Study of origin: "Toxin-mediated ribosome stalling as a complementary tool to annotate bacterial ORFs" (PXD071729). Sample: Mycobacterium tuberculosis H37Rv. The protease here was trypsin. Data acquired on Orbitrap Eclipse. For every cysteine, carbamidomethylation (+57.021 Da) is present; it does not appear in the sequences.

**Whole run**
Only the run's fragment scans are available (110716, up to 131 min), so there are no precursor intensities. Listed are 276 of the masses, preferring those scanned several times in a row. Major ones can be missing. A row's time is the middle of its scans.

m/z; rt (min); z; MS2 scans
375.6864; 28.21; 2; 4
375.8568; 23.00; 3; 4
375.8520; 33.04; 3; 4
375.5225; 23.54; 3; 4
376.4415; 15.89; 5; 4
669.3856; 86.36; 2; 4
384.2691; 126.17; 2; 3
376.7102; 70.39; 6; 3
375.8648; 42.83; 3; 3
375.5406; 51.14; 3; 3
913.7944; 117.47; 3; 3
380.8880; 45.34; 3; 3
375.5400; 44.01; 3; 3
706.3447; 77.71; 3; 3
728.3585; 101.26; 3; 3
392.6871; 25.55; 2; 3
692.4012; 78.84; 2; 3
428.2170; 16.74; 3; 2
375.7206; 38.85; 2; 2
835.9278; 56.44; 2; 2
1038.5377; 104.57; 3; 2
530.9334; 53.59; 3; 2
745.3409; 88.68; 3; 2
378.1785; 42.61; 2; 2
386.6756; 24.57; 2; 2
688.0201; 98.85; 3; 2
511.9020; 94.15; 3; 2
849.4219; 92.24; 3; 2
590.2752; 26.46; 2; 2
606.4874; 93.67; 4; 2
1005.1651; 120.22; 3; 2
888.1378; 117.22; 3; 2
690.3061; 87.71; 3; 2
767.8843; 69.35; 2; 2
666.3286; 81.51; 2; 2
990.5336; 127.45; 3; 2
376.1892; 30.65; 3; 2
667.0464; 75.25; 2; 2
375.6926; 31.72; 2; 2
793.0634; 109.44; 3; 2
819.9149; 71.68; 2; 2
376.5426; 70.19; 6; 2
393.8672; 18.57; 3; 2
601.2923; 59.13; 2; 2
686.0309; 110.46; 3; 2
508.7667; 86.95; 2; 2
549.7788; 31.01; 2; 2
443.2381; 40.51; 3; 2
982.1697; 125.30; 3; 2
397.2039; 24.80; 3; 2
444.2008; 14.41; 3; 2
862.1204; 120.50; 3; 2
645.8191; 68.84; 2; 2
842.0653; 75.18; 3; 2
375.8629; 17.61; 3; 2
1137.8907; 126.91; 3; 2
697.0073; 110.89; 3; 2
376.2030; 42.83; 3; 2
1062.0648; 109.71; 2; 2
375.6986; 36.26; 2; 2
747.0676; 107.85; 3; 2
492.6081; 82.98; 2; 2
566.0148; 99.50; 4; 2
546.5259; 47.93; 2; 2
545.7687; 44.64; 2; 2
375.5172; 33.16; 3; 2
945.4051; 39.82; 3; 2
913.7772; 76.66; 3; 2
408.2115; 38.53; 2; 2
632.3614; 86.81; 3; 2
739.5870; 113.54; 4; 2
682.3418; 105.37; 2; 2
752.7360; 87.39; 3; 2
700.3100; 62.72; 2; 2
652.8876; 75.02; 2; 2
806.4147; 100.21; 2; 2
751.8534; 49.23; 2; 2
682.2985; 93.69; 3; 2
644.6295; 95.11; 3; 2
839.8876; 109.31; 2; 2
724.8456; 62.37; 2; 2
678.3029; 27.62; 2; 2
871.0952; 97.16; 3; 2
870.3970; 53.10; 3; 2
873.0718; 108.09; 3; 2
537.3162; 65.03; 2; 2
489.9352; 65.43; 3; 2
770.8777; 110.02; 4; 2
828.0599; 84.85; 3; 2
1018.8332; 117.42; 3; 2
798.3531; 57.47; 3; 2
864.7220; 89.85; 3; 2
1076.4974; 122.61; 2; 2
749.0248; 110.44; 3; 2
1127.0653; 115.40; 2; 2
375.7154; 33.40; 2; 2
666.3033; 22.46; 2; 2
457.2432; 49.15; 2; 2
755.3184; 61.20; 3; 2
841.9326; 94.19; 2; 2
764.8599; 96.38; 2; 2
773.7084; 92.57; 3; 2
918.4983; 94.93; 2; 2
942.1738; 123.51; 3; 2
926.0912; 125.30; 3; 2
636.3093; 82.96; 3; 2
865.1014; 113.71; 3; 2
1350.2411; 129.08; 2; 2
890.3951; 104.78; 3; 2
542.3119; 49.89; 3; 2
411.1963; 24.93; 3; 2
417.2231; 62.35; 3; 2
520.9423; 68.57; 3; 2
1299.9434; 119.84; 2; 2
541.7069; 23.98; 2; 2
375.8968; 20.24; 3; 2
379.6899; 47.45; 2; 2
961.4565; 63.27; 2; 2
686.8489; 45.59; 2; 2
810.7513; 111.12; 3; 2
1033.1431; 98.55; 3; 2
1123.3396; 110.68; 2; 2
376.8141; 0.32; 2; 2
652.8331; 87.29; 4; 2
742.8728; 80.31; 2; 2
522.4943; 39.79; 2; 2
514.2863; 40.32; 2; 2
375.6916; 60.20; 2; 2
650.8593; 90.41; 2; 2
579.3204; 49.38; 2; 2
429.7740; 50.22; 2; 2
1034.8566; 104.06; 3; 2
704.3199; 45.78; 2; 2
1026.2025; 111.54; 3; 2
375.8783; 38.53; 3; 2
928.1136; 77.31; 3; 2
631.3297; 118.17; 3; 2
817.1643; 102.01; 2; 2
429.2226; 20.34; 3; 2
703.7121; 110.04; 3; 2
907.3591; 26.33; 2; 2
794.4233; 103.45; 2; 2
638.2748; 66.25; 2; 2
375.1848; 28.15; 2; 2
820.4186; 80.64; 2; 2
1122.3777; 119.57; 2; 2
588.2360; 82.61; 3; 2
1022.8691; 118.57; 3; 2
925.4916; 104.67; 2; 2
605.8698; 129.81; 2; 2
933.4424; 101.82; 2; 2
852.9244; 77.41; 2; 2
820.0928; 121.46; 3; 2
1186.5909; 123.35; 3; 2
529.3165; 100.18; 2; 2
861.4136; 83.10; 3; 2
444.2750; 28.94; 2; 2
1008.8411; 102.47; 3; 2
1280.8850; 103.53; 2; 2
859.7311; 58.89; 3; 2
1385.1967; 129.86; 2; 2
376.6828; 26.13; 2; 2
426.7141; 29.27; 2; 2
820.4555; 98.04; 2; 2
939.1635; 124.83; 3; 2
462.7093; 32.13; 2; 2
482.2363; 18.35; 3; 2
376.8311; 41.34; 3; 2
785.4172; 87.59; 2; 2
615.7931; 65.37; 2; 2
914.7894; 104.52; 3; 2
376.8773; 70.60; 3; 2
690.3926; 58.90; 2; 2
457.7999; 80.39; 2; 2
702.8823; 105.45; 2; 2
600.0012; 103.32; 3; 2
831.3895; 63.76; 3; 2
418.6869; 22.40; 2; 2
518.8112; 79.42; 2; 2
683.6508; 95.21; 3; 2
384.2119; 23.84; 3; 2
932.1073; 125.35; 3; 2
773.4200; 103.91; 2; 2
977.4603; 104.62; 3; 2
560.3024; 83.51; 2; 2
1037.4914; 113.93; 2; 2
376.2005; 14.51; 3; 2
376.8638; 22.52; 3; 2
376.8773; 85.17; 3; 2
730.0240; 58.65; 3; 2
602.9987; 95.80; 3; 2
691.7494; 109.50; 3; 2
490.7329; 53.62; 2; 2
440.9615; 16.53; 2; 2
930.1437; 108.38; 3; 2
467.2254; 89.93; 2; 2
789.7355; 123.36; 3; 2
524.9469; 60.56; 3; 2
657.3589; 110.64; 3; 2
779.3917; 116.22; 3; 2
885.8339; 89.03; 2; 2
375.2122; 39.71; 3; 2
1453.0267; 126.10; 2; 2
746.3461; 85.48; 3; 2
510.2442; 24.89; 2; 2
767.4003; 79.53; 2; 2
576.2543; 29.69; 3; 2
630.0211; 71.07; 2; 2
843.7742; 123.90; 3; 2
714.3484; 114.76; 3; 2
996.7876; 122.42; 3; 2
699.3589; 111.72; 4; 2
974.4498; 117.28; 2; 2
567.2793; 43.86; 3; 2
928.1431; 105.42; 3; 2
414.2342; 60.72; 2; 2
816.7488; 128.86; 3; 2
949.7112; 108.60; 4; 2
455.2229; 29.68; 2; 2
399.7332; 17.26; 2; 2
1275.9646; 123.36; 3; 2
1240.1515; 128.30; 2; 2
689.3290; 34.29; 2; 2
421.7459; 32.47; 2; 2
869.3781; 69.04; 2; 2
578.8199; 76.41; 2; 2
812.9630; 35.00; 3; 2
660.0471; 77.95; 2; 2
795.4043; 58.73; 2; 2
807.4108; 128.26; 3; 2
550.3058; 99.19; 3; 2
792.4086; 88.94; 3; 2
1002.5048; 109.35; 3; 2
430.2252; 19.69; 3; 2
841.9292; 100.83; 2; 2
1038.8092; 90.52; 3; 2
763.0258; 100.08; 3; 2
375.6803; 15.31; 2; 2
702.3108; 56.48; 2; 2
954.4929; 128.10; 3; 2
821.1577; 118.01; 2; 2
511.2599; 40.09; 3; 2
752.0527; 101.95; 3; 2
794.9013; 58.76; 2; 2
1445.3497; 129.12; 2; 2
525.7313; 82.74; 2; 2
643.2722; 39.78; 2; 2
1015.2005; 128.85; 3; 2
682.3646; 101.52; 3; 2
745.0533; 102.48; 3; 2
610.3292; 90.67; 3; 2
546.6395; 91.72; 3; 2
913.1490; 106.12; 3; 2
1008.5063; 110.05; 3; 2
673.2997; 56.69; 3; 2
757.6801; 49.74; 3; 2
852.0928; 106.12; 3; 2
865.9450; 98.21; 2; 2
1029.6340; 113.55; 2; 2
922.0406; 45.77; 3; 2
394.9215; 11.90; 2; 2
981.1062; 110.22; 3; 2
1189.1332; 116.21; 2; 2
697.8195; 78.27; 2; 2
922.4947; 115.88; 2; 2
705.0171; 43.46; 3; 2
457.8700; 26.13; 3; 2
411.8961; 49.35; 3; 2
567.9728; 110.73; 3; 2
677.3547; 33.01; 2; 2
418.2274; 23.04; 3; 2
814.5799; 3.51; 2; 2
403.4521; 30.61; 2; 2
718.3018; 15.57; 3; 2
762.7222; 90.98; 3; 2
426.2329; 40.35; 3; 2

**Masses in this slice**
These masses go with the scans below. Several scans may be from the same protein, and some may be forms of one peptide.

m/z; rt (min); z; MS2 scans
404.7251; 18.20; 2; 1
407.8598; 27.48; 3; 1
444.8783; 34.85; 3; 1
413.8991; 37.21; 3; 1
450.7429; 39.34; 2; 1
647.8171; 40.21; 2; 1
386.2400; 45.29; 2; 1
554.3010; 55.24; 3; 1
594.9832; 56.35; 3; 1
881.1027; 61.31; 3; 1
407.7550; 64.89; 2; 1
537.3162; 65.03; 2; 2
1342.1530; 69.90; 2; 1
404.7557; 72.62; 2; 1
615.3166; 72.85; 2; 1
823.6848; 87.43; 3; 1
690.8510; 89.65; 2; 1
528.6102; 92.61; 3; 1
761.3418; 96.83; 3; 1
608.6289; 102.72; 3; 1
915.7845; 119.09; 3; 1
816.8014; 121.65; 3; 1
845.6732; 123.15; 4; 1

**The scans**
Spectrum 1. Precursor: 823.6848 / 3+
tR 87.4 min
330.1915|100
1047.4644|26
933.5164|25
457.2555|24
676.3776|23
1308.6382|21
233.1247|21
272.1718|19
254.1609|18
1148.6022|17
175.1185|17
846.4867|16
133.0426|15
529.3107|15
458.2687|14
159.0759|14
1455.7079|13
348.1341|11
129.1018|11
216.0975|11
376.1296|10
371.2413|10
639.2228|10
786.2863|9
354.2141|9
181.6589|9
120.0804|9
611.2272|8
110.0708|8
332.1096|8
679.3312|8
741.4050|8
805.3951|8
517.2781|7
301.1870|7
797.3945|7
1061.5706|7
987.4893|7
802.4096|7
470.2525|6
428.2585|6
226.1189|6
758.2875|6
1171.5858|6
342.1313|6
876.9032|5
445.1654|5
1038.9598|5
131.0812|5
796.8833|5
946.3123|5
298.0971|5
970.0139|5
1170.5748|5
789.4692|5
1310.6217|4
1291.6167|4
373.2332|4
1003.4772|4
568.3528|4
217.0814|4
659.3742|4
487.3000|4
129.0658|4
Ion assignments: 175.1185: y_1+, 371.2413: y_3+, 458.2687: y_4+, 529.3107: y_5+, 676.3776: y_6+, 789.4692: y_7+, 846.4867: y_8+, 933.5164: y_9+, 1061.5706: y_10+, 1148.6022: y_11+, 1308.6382: y_12+, 1455.7079: y_13+, 796.8833: y_14++, 876.9032: y_15++, 1047.4644: y_18++, 159.0759: b_2+, 216.0975: b_3+, 376.1296: b_4+, 354.2141: y_3-NH3+, 1291.6167: y_12-NH3+, 1038.9598: y_18-NH3++, 131.0812: a_2+, 348.1341: a_4+, 298.0971: int CH, 342.1313: int PED, 445.1654: int CHF, 639.2228: int PEDCH, 786.2863: int PEDCHF, 110.0708: Imm-H, 120.0804: Imm-F, 133.0426: Imm-C(cam)
Match: TGGCPEDCHFCSQSGLFASPVR
Estimated probability: 99%
Could also be: -

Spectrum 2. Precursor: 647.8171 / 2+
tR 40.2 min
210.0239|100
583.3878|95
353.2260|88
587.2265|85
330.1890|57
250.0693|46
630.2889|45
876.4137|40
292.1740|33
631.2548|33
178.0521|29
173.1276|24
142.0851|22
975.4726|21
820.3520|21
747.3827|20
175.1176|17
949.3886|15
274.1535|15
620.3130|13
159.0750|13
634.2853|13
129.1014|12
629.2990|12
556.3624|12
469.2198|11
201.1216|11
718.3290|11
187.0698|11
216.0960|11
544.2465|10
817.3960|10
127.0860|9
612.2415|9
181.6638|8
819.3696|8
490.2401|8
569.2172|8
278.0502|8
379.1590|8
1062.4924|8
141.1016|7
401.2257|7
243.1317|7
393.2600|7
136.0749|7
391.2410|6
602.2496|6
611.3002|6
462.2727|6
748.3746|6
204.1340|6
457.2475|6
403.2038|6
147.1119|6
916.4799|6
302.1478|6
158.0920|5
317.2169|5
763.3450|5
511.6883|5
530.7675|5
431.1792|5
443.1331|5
Ion assignments: 147.1119: y_1+, 718.3290: y_8+, 817.3960: y_9+, 916.4799: y_10+, 216.0960: b_2+, 379.1590: b_3+, 129.1014: y_1-H2O+, 1062.4924: y_11-NH3+, 136.0749: Imm-Y
Match: TNYVVAGDSPGSK
Estimated probability: 90%
Could also be: -

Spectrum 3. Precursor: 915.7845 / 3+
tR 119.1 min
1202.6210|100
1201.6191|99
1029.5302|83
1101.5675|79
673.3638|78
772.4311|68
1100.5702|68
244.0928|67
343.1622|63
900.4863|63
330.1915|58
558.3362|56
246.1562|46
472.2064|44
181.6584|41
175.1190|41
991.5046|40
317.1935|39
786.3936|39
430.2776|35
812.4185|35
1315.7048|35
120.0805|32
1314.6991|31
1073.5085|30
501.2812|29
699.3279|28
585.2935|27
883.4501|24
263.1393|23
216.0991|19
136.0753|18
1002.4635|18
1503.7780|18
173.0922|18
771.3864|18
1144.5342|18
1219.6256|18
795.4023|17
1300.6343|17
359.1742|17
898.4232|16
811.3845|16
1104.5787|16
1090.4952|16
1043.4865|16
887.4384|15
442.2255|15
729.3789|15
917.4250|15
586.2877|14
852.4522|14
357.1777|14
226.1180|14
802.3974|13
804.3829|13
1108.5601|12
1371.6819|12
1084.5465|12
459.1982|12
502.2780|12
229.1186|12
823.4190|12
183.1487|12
Ion assignments: 175.1190: y_1+, 246.1562: y_2+, 317.1935: y_3+, 430.2776: y_4+, 558.3362: y_5+, 673.3638: y_6+, 772.4311: y_7+, 900.4863: y_8+, 1029.5302: y_9+, 1100.5702: y_10+, 1201.6191: y_11+, 1314.6991: y_12+, 244.0928: b_2+, 343.1622: b_3+, 472.2064: b_4+, 585.2935: b_5+, 699.3279: b_6+, 812.4185: b_7+, 883.4501: b_8+, 1043.4865: b_9+, 1300.6343: b_12+, 216.0991: a_2+, 173.0922: int TA, 229.1186: int EV, 357.1777: int EIN, 1101.5675: y_10+ 13C, 1202.6210: y_11+ 13C, 1315.7048: y_12+ 13C
Match: NEVEINIACSLGMLTAEQVDQLAAR
Estimated probability: 90%
Could also be: -

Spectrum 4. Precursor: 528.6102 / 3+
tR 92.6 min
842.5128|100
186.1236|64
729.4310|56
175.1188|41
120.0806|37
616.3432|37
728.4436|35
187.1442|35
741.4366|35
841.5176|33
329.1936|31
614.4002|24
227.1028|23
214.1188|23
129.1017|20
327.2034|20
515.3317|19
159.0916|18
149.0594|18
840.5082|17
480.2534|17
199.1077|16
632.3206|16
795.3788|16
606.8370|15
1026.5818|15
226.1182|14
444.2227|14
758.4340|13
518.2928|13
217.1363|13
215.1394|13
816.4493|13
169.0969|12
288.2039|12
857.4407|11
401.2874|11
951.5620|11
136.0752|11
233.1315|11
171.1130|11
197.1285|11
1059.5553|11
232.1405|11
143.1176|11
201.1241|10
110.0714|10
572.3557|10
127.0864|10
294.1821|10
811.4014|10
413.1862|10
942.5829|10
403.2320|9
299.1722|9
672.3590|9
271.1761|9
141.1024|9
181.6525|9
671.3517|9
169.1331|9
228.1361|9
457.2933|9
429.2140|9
Ion assignments: none made
Match: unassigned

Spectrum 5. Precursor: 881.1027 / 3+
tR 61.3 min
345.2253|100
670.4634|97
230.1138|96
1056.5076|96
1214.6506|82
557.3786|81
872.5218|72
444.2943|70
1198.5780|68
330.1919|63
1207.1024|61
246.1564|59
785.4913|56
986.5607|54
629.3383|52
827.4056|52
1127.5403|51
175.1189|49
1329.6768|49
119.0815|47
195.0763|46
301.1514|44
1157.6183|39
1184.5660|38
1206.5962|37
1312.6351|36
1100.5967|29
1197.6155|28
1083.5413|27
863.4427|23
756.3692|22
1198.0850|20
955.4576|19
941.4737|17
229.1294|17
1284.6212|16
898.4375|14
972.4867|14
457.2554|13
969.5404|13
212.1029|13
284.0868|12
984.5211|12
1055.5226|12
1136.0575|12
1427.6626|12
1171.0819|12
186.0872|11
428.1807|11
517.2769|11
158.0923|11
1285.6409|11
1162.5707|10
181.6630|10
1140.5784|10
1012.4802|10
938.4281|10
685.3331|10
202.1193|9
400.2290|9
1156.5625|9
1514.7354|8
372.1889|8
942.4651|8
Ion assignments: 175.1189: y_1+, 246.1564: y_2+, 345.2253: y_3+, 444.2943: y_4+, 557.3786: y_5+, 670.4634: y_6+, 785.4913: y_7+, 872.5218: y_8+, 986.5607: y_9+, 1100.5967: y_10+, 1157.6183: y_11+, 1214.6506: y_12+, 1329.6768: y_13+, 1171.0819: y_23++, 1206.5962: y_24++, 230.1138: b_2+, 301.1514: b_3+, 372.1889: b_4+, 629.3383: b_6+, 941.4737: b_9+, 1056.5076: b_10+, 1127.5403: b_11+, 1184.5660: b_12+, 1312.6351: b_13+, 1427.6626: b_14+, 1198.5780: b_24++, 158.0923: y_1-NH3+, 229.1294: y_2-NH3+, 969.5404: y_9-NH3+, 1197.6155: y_12-NH3+, 1162.5707: y_23-NH3++, 1198.0850: y_24-NH3++, 212.1029: b_2-H2O+, 202.1193: a_2+, 186.0872: int GQ, 400.2290: int AATR, 428.1807: int PTND, 1207.1024: y_24++ 13C
Match: TQAATRPTNDAGQDGGNNSDILVVAR
Estimated probability: 99%
Could also be: -

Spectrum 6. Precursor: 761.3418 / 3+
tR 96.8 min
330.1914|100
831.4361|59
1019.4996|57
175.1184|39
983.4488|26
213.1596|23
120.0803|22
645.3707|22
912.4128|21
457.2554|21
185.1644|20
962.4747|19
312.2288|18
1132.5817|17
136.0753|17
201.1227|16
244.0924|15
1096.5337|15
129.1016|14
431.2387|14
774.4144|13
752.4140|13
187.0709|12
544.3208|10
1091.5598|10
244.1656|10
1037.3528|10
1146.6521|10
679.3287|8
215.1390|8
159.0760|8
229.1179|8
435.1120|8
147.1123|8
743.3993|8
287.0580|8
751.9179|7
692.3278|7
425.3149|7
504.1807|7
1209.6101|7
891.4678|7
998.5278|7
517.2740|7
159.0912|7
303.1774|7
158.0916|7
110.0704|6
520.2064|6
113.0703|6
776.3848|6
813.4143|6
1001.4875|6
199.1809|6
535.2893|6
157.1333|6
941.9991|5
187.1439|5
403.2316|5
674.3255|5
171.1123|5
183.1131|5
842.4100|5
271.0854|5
Ion assignments: 175.1184: y_1+, 303.1774: y_2+, 431.2387: y_3+, 544.3208: y_4+, 645.3707: y_5+, 774.4144: y_6+, 831.4361: y_7+, 962.4747: y_8+, 1019.4996: y_9+, 1132.5817: y_10+, 187.0709: b_2+, 244.0924: b_3+, 504.1807: b_5+, 1037.3528: b_10+, 158.0916: y_1-NH3+, 813.4143: y_7-H2O+, 1001.4875: y_9-H2O+, 159.0760: a_2+, 435.1120: int CCGG
Match: DAGMEVCCGGILGMGETLQQR
Estimated probability: 99%
Could also be: -

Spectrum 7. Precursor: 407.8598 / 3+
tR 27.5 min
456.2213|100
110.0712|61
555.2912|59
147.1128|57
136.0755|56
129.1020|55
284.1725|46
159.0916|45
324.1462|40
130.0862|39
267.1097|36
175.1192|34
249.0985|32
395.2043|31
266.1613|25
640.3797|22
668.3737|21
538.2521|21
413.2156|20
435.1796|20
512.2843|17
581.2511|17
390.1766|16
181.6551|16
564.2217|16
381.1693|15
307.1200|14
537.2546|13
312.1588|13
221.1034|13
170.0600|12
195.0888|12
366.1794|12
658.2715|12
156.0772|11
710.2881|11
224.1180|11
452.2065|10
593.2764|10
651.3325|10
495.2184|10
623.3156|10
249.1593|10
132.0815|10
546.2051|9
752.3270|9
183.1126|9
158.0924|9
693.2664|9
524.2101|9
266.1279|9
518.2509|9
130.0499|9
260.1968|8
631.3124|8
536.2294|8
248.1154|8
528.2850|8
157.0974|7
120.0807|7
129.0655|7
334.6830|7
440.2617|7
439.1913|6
Ion assignments: 147.1128: y_1+, 284.1725: y_2+, 413.2156: y_3+, 512.2843: y_4+, 518.2509: y_9++, 324.1462: b_2+, 381.1693: b_3+, 452.2065: b_4+, 581.2511: b_5+, 710.2881: b_6+, 129.1020: y_1-H2O+, 130.0862: y_1-NH3+, 266.1613: y_2-H2O+, 395.2043: y_3-H2O+, 623.3156: y_5-H2O+, 312.1588: y_5-H2O++, 266.1279: int HGA, 366.1794: int VEH, 495.2184: int EVEH, 110.0712: Imm-H, 159.0916: Imm-W
Match: WHGAEEVEHK
Estimated probability: 99%
Could also be: -

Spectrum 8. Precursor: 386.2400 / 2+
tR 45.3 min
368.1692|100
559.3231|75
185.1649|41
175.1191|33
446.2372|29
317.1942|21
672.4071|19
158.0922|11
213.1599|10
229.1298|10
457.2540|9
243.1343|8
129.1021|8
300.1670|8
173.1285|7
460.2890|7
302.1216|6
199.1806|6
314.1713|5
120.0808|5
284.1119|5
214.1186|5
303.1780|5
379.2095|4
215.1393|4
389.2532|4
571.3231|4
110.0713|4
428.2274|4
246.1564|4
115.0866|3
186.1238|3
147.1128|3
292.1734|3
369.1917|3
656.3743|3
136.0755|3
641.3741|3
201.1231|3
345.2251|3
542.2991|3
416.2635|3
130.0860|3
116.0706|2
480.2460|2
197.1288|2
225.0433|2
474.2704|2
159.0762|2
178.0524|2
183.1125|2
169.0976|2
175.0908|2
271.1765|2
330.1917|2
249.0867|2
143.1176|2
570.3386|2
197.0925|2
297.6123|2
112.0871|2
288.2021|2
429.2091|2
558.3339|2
Ion assignments: 175.1191: y_1+, 246.1564: y_2+, 317.1942: y_3+, 446.2372: y_4+, 559.3231: y_5+, 672.4071: y_6+, 213.1599: b_2+, 158.0922: y_1-NH3+, 229.1298: y_2-NH3+, 300.1670: y_3-NH3+, 428.2274: y_4-H2O+, 429.2091: y_4-NH3+, 542.2991: y_5-NH3+, 185.1649: a_2+, 215.1393: int LE-CO, 243.1343: int LE, 314.1713: int LEA, 112.0871: Imm-R-NH3
Match: VLLEAAR
Estimated probability: 99%
Could also be: -

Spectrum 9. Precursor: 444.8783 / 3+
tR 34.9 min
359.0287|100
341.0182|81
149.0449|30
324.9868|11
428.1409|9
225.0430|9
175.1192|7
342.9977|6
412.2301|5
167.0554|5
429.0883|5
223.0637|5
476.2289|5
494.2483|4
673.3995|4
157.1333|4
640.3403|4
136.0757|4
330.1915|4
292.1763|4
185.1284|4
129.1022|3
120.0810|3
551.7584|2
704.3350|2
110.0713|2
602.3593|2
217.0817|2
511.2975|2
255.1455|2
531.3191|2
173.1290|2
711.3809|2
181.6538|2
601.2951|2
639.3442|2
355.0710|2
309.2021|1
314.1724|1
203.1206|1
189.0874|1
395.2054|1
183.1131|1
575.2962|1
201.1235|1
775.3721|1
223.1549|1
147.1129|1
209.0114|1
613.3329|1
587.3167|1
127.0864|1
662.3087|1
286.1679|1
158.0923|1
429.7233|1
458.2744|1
Ion assignments: 175.1192: y_1+, 458.2744: y_4+, 587.3167: y_5+, 429.7233: y_7++, 494.2483: y_8++, 551.7584: y_9++, 601.2951: y_10++, 158.0923: y_1-NH3+, 255.1455: y_2-NH3+, 203.1206: a_2+
Match: MVDERDESVPR
Estimated probability: 90%
Could also be: -

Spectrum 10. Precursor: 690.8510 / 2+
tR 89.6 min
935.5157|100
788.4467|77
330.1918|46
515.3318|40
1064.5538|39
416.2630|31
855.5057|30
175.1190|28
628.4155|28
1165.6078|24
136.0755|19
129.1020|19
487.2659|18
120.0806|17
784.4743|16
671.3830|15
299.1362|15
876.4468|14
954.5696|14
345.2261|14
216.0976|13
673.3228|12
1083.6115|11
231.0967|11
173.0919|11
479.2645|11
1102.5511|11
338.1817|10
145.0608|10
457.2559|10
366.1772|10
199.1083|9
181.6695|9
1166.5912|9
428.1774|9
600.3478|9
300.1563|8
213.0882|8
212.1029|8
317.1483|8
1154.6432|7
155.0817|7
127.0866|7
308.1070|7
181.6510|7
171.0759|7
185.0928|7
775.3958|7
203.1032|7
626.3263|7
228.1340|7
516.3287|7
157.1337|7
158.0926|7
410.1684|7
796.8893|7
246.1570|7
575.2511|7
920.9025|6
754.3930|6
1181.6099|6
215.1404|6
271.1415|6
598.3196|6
Ion assignments: 175.1190: y_1+, 345.2261: y_3+, 416.2630: y_4+, 515.3318: y_5+, 628.4155: y_6+, 788.4467: y_7+, 935.5157: y_8+, 1064.5538: y_9+, 1165.6078: y_10+, 145.0608: b_2+, 216.0976: b_3+, 317.1483: b_4+, 158.0926: y_1-NH3+, 299.1362: b_4-H2O+, 428.1774: b_5-H2O+, 575.2511: b_6-H2O+, 155.0817: int AT-H2O, 173.0919: int AT, 203.1032: int TE-CO, 213.0882: int TE-H2O, 231.0967: int TE, 308.1070: int FC, 120.0806: Imm-F
Match: SGATEFCIVAAVR
Estimated probability: 99%
Could also be: -

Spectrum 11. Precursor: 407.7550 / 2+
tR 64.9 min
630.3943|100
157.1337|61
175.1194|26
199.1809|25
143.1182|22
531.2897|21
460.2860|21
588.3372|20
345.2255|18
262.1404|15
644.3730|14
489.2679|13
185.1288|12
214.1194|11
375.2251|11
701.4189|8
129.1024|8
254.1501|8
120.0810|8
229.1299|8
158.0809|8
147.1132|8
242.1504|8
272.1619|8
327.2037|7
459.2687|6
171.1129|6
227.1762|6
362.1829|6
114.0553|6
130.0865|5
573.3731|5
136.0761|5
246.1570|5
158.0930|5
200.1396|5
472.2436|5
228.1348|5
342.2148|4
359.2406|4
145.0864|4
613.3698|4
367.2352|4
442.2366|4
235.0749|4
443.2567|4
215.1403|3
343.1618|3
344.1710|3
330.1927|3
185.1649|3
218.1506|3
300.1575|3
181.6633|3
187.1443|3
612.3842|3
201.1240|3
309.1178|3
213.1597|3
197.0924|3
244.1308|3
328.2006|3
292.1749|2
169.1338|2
Ion assignments: 147.1132: y_1+, 262.1404: y_2+, 375.2251: y_3+, 489.2679: y_4+, 588.3372: y_5+, 701.4189: y_6+, 227.1762: b_2+, 129.1024: y_1-H2O+, 130.0865: y_1-NH3+, 244.1308: y_2-H2O+, 472.2436: y_4-NH3+, 199.1809: a_2+
Match: LLVNLDK
Estimated probability: 99%
Could also be: -

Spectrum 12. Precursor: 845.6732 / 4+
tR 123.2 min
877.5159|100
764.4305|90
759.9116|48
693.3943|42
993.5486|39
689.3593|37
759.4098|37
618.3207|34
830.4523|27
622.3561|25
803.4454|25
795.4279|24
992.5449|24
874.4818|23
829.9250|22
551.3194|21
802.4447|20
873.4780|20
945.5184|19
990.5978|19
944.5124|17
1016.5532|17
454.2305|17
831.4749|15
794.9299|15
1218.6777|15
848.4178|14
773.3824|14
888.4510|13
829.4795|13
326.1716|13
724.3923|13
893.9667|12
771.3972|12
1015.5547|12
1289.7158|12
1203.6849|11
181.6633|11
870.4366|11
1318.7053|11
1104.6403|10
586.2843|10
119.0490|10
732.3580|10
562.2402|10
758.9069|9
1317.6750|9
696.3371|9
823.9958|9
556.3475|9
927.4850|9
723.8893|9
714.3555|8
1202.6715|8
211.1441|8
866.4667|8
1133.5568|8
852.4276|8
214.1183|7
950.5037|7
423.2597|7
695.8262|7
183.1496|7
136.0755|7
Ion assignments: 848.4178: y_8+, 893.9667: y_18++, 950.5037: y_19++, 927.4850: y_29+++, 211.1441: b_2+, 562.2402: b_12++, 618.3207: y_6-H2O+, 695.8262: b_15-H2O++, 183.1496: a_2+
Match: LPTGDDHGGGDTLATAIAAALAHGFTVPDAVDFGK picked at isotope +1
Estimated probability: 50%
Could also be: EYPNQVLPEEVRNCFADM(+15.99)AKVAIALGDSAR (confidence 15%)

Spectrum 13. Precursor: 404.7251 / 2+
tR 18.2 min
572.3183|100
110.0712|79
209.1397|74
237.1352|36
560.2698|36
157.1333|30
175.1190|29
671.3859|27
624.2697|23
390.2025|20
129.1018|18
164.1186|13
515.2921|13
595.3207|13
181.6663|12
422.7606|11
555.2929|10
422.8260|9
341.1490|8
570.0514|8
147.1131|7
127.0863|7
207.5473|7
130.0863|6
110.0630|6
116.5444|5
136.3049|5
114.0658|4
Ion assignments: 175.1190: y_1+, 515.2921: y_5+, 572.3183: y_6+, 671.3859: y_7+, 237.1352: b_2+, 555.2929: y_6-NH3+, 209.1397: a_2+, 110.0712: Imm-H
Match: HVGPTAAR
Estimated probability: 98%
Could also be: -

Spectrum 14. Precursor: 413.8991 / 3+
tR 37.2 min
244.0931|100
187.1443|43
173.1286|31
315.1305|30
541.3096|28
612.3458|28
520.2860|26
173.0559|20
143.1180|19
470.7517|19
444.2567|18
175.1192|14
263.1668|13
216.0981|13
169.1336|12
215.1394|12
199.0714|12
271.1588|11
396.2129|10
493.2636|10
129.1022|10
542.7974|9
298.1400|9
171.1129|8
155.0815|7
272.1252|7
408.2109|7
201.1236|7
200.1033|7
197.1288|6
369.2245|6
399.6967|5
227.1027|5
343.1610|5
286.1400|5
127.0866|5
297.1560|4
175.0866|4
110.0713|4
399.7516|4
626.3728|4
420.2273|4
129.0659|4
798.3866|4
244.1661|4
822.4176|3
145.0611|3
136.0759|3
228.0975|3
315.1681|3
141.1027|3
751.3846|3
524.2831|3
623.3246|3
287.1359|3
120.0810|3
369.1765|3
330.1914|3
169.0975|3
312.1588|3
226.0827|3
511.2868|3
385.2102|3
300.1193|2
Ion assignments: 175.1192: y_1+, 369.2245: y_3+, 263.1668: y_4++, 420.2273: y_7++, 470.7517: y_8++, 520.2860: y_9++, 201.1236: b_2+, 623.3246: y_5-NH3+, 751.3846: y_6-NH3+, 822.4176: y_7-NH3+, 524.2831: b_10-H2O++, 173.1286: a_2+, 315.1305: int AQD
Match: SLVTAQDRPPR
Estimated probability: 99%
Could also be: -

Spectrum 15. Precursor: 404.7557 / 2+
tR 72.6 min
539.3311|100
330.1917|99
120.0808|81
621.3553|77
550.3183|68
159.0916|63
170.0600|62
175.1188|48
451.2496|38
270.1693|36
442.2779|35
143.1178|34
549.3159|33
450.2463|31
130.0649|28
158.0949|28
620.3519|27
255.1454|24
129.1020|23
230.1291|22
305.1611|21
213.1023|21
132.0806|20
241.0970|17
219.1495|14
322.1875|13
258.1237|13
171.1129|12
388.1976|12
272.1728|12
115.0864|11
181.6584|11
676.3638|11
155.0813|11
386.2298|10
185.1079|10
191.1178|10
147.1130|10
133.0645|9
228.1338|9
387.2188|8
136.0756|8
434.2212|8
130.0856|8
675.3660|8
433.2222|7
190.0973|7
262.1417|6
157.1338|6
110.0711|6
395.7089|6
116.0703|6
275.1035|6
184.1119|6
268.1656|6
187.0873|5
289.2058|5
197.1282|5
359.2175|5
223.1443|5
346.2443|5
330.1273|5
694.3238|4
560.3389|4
Ion assignments: 175.1188: y_1+, 272.1728: y_2+, 442.2779: y_4+, 539.3311: y_5+, 270.1693: y_5++, 171.1129: b_2+, 158.0949: y_1-NH3+, 255.1454: y_2-NH3+, 143.1178: a_2+, 268.1656: int PGL
Match: GLVPGLPR
Estimated probability: 99%
Could also be: -

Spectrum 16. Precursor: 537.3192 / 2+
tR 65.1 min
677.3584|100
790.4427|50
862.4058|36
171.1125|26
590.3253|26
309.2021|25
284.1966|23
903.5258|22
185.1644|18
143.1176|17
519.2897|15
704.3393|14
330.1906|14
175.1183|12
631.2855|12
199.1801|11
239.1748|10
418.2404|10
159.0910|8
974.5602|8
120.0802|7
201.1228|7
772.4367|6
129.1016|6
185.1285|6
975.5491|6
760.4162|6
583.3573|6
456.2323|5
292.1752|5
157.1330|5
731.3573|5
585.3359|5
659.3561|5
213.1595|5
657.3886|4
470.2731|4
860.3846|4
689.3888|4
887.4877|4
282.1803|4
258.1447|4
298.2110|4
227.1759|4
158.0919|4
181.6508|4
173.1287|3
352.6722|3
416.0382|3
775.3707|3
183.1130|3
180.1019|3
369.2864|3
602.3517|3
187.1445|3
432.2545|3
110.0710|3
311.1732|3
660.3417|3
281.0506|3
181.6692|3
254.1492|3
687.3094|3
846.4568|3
Ion assignments: 175.1183: y_1+, 418.2404: y_4+, 519.2897: y_5+, 590.3253: y_6+, 677.3584: y_7+, 790.4427: y_8+, 903.5258: y_9+, 974.5602: y_10+, 171.1125: b_2+, 284.1966: b_3+, 158.0919: y_1-NH3+, 772.4367: y_8-H2O+, 143.1176: a_2+, 157.1330: int AL-CO, 173.1287: int LS-CO, 183.1130: int LS-H2O, 185.1285: int AL, 199.1801: int LL-CO, 201.1228: int LS, 227.1759: int LL, 298.2110: int ALL
Match: VALLSATGSVR
Estimated probability: 99%
Could also be: -

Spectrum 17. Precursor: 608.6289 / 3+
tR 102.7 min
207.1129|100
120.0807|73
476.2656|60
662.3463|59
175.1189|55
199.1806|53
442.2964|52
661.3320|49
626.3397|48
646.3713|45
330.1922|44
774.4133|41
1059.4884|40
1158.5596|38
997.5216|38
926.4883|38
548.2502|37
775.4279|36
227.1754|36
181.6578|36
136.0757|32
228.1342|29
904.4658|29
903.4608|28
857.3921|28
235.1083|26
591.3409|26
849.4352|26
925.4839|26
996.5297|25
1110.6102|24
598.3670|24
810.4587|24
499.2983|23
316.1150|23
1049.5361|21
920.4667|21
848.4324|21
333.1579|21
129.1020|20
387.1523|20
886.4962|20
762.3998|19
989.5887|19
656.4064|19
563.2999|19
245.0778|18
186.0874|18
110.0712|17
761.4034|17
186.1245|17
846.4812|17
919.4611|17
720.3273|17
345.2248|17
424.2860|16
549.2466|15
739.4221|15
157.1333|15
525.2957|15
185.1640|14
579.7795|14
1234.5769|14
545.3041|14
Ion assignments: 175.1189: y_1+, 720.3273: y_5+, 857.3921: y_6+, 1059.4884: y_8+, 1158.5596: y_9+, 579.7795: y_9++, 235.1083: b_2+, 549.2466: b_5-H2O+, 848.4324: b_8-H2O+, 207.1129: a_2+, 333.1579: int FAN, 110.0712: Imm-H, 120.0807: Imm-F
Match: SFFANVVTTHTWEER
Estimated probability: 90%
Could also be: -
Probable co-eluting peptide: GGLVDEAALADAITGGHVR (3+, m/z 607.99): 228.1342: b_3+, 626.3397: y_6+, 739.4221: y_7+, 810.4587: y_8+, 925.4839: y_9+, 996.5297: y_10+

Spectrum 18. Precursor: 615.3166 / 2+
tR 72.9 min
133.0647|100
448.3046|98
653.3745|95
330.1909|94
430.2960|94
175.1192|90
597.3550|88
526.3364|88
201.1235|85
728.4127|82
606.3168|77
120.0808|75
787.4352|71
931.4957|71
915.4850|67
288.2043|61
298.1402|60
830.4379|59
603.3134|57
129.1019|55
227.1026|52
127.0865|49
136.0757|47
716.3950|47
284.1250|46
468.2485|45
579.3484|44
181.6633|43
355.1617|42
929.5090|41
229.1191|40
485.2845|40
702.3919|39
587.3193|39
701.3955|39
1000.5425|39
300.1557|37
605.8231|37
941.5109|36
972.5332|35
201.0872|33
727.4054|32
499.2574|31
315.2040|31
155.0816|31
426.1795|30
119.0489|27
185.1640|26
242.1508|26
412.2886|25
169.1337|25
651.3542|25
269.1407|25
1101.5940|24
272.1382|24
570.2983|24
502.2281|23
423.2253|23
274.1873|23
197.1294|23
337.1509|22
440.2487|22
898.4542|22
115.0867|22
Ion assignments: 175.1192: y_1+, 274.1873: y_2+, 603.3134: y_5+, 716.3950: y_6+, 787.4352: y_7+, 915.4850: y_8+, 898.4542: y_8-NH3+, 426.1795: b_3-NH3+, 606.3168: precursor-H2O++
Match: QWQALAEEVR
Estimated probability: 95%
Could also be: -

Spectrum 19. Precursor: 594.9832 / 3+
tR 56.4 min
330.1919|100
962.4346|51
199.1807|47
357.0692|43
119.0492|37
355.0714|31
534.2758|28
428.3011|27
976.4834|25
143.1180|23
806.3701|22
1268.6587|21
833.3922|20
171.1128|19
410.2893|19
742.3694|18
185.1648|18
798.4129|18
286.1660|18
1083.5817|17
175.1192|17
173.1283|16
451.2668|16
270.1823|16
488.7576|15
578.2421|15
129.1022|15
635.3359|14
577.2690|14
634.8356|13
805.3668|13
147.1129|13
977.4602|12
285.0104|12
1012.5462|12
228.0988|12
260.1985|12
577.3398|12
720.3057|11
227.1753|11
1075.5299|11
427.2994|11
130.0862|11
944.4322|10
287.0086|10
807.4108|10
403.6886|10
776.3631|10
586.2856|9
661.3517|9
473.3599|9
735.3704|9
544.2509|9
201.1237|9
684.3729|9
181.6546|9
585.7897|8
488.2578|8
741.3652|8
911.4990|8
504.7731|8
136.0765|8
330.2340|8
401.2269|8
Ion assignments: 147.1129: y_1+, 260.1985: y_2+, 661.3517: y_6+, 798.4129: y_7+, 911.4990: y_8+, 1012.5462: y_9+, 1083.5817: y_10+, 1268.6587: y_12+, 634.8356: y_12++, 684.3729: y_13++, 171.1128: b_2+, 129.1022: y_1-H2O+, 130.0862: y_1-NH3+, 143.1180: a_2+, 635.3359: y_12++ 13C
Match: VAGSTVGQATLHNASEIK
Estimated probability: 99%
Could also be: -

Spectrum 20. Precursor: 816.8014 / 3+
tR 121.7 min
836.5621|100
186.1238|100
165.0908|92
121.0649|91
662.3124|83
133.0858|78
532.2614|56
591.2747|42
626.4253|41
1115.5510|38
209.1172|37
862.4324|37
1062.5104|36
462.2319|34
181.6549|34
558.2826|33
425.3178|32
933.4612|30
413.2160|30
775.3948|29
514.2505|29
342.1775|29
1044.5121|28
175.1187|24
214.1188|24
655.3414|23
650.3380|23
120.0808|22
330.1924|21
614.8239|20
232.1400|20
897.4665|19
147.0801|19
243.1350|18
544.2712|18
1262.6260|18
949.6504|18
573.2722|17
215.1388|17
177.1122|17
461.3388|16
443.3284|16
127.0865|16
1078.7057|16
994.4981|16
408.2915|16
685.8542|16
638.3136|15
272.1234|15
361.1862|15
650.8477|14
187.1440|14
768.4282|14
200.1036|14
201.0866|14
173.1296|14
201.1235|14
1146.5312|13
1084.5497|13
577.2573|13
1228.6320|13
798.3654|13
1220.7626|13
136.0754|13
Ion assignments: 187.1440: y_3++, 626.4253: y_6+, 836.5621: y_8+, 949.6504: y_9+, 1078.7057: y_10+, 1220.7626: y_12+, 1044.5121: b_9+, 1115.5510: b_10+, 558.2826: b_10++, 1228.6320: b_11+, 614.8239: b_11++, 650.3380: b_12++, 685.8542: b_13++, 514.2505: b_9-NH3++, 272.1234: int AAE, 573.2722: int PCTTL
Match: TRVPCTTLDALAAELPLPVGLLK
Estimated probability: 90%
Could also be: -

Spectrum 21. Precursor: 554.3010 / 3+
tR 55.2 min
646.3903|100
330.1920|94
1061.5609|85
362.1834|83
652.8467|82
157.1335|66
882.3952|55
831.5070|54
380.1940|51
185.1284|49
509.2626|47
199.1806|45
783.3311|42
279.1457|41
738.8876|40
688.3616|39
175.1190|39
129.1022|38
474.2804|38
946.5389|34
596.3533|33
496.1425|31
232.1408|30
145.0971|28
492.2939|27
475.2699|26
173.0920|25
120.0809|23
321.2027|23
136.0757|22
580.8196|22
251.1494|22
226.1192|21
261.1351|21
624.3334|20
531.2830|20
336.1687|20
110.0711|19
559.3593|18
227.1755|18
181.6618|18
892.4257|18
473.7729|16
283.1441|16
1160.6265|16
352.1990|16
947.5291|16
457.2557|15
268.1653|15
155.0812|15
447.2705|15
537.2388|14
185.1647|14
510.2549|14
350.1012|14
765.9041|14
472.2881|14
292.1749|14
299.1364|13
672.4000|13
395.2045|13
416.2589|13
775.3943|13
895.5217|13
Ion assignments: 175.1190: y_1+, 232.1408: y_2+, 559.3593: y_5+, 646.3903: y_6+, 831.5070: y_8+, 416.2589: y_8++, 946.5389: y_9+, 473.7729: y_9++, 1061.5609: y_10+, 531.2830: y_10++, 1160.6265: y_11+, 580.8196: y_11++, 624.3334: y_12++, 652.8467: y_13++, 688.3616: y_14++, 738.8876: y_15++, 185.1284: b_2+, 765.9041: y_16-NH3++, 268.1653: b_3-H2O+, 157.1335: a_2+
Match: LATAGSVDDGKSTLIGR
Estimated probability: 99%
Could also be: -

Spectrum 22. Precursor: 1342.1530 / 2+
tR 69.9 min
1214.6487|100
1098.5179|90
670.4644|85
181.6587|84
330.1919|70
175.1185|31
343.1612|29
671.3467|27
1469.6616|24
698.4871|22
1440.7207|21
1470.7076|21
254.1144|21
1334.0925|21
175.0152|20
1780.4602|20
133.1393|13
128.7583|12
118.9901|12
Ion assignments: 175.1185: y_1+, 670.4644: y_6+, 1214.6487: y_12+, 343.1612: b_3+, 671.3467: b_6+, 1098.5179: b_10+, 1469.6616: b_14+, 254.1144: b_2-H2O+
Match: (+42.01)-TQAATRPTNDAGQDGGNNSDILVVAR
Estimated probability: 40%
Could also be: -

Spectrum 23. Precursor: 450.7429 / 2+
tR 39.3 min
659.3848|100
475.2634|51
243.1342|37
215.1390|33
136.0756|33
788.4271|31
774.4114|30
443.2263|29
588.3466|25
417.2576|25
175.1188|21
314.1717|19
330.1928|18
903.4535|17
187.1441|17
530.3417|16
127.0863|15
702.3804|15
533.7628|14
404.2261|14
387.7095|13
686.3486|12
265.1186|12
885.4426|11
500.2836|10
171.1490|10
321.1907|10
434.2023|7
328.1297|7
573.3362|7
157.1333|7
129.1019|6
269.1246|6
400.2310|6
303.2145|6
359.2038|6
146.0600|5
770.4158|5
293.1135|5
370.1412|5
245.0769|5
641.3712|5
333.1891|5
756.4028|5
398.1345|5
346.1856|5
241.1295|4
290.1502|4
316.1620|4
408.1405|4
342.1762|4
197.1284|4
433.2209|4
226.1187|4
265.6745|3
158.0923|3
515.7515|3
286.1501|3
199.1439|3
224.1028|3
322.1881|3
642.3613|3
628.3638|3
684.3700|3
Ion assignments: 175.1188: y_1+, 500.2836: y_4+, 686.3486: y_6+, 215.1390: b_2+, 158.0923: y_1-NH3+, 286.1501: y_2-H2O+, 197.1284: b_2-H2O+, 187.1441: a_2+
Match: TIADVPER
Estimated probability: 90%
Could also be: -
Probable co-eluting peptide: IEAIAATGR (2+, m/z 451.26): 243.1342: b_2+, 314.1717: b_3+, 333.1891: y_3+, 404.2261: y_4+, 475.2634: y_5+, 588.3466: y_6+, 659.3848: y_7+, 788.4271: y_8+

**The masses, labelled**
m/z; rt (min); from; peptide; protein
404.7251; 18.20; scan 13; HVGPTAAR; ligA
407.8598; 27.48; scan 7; WHGAEEVEHK; Metal-dependent hydrolase (O33319)
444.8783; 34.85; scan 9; MVDERDESVPR; ligA
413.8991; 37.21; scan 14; SLVTAQDRPPR; cysNC
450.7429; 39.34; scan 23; TIADVPER; ligA
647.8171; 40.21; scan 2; TNYVVAGDSPGSK; ligA
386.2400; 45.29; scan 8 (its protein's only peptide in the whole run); VLLEAAR; gmhA (rests on one peptide)
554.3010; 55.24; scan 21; LATAGSVDDGKSTLIGR; cysNC
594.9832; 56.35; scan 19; VAGSTVGQATLHNASEIK; ligA
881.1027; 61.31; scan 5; TQAATRPTNDAGQDGGNNSDILVVAR; bioB
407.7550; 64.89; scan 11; LLVNLDK; ligA
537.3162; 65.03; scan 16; VALLSATGSVR; pcd
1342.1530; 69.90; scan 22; (+42.01)-TQAATRPTNDAGQDGGNNSDILVVAR (only a guess); bioB, if the peptide is right
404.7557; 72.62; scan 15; GLVPGLPR; Metal-dependent hydrolase (O33319)
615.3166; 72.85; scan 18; QWQALAEEVR; ligA
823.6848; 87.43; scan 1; TGGCPEDCHFCSQSGLFASPVR; bioB
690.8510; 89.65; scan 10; SGATEFCIVAAVR; bioB
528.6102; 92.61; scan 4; unassigned; -
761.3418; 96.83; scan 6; DAGMEVCCGGILGMGETLQQR; bioB
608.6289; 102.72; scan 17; SFFANVVTTHTWEER; bioB
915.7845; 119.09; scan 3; NEVEINIACSLGMLTAEQVDQLAAR; bioB
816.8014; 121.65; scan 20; TRVPCTTLDALAAELPLPVGLLK; Conserved protein (P95137)
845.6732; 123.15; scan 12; LPTGDDHGGGDTLATAIAAALAHGFTVPDAVDFGK picked at isotope +1 (uncertain); thiD, if the peptide is right

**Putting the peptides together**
- Scans 1, 3, 5, 6, 10 and 17: 6 peptides of Biotin synthase (bioB, P9WPQ7). These scans cover residues 2-27, 82-103, 122-134, 153-177, 191-205 and 214-234 of its 349 residues. Scan 22 may belong here too.
- Scans 2, 9, 11, 13, 18, 19 and 23: 7 peptides of DNA ligase A (ligA, P9WNV1). These scans cover residues 16-25, 159-166, 358-375, 513-519, 536-543, 600-610 and 650-662 of its 691 residues.
- Scans 7 and 15: 2 peptides of Metal-dependent hydrolase (Rv2777c, O33319). These scans cover residues 238-247 and 311-318 of its 356 residues.
- Scans 14 and 21: 2 peptides of Bifunctional enzyme CysN/CysC (cysNC, P9WNM5). These scans cover residues 7-23 and 432-442 of its 614 residues.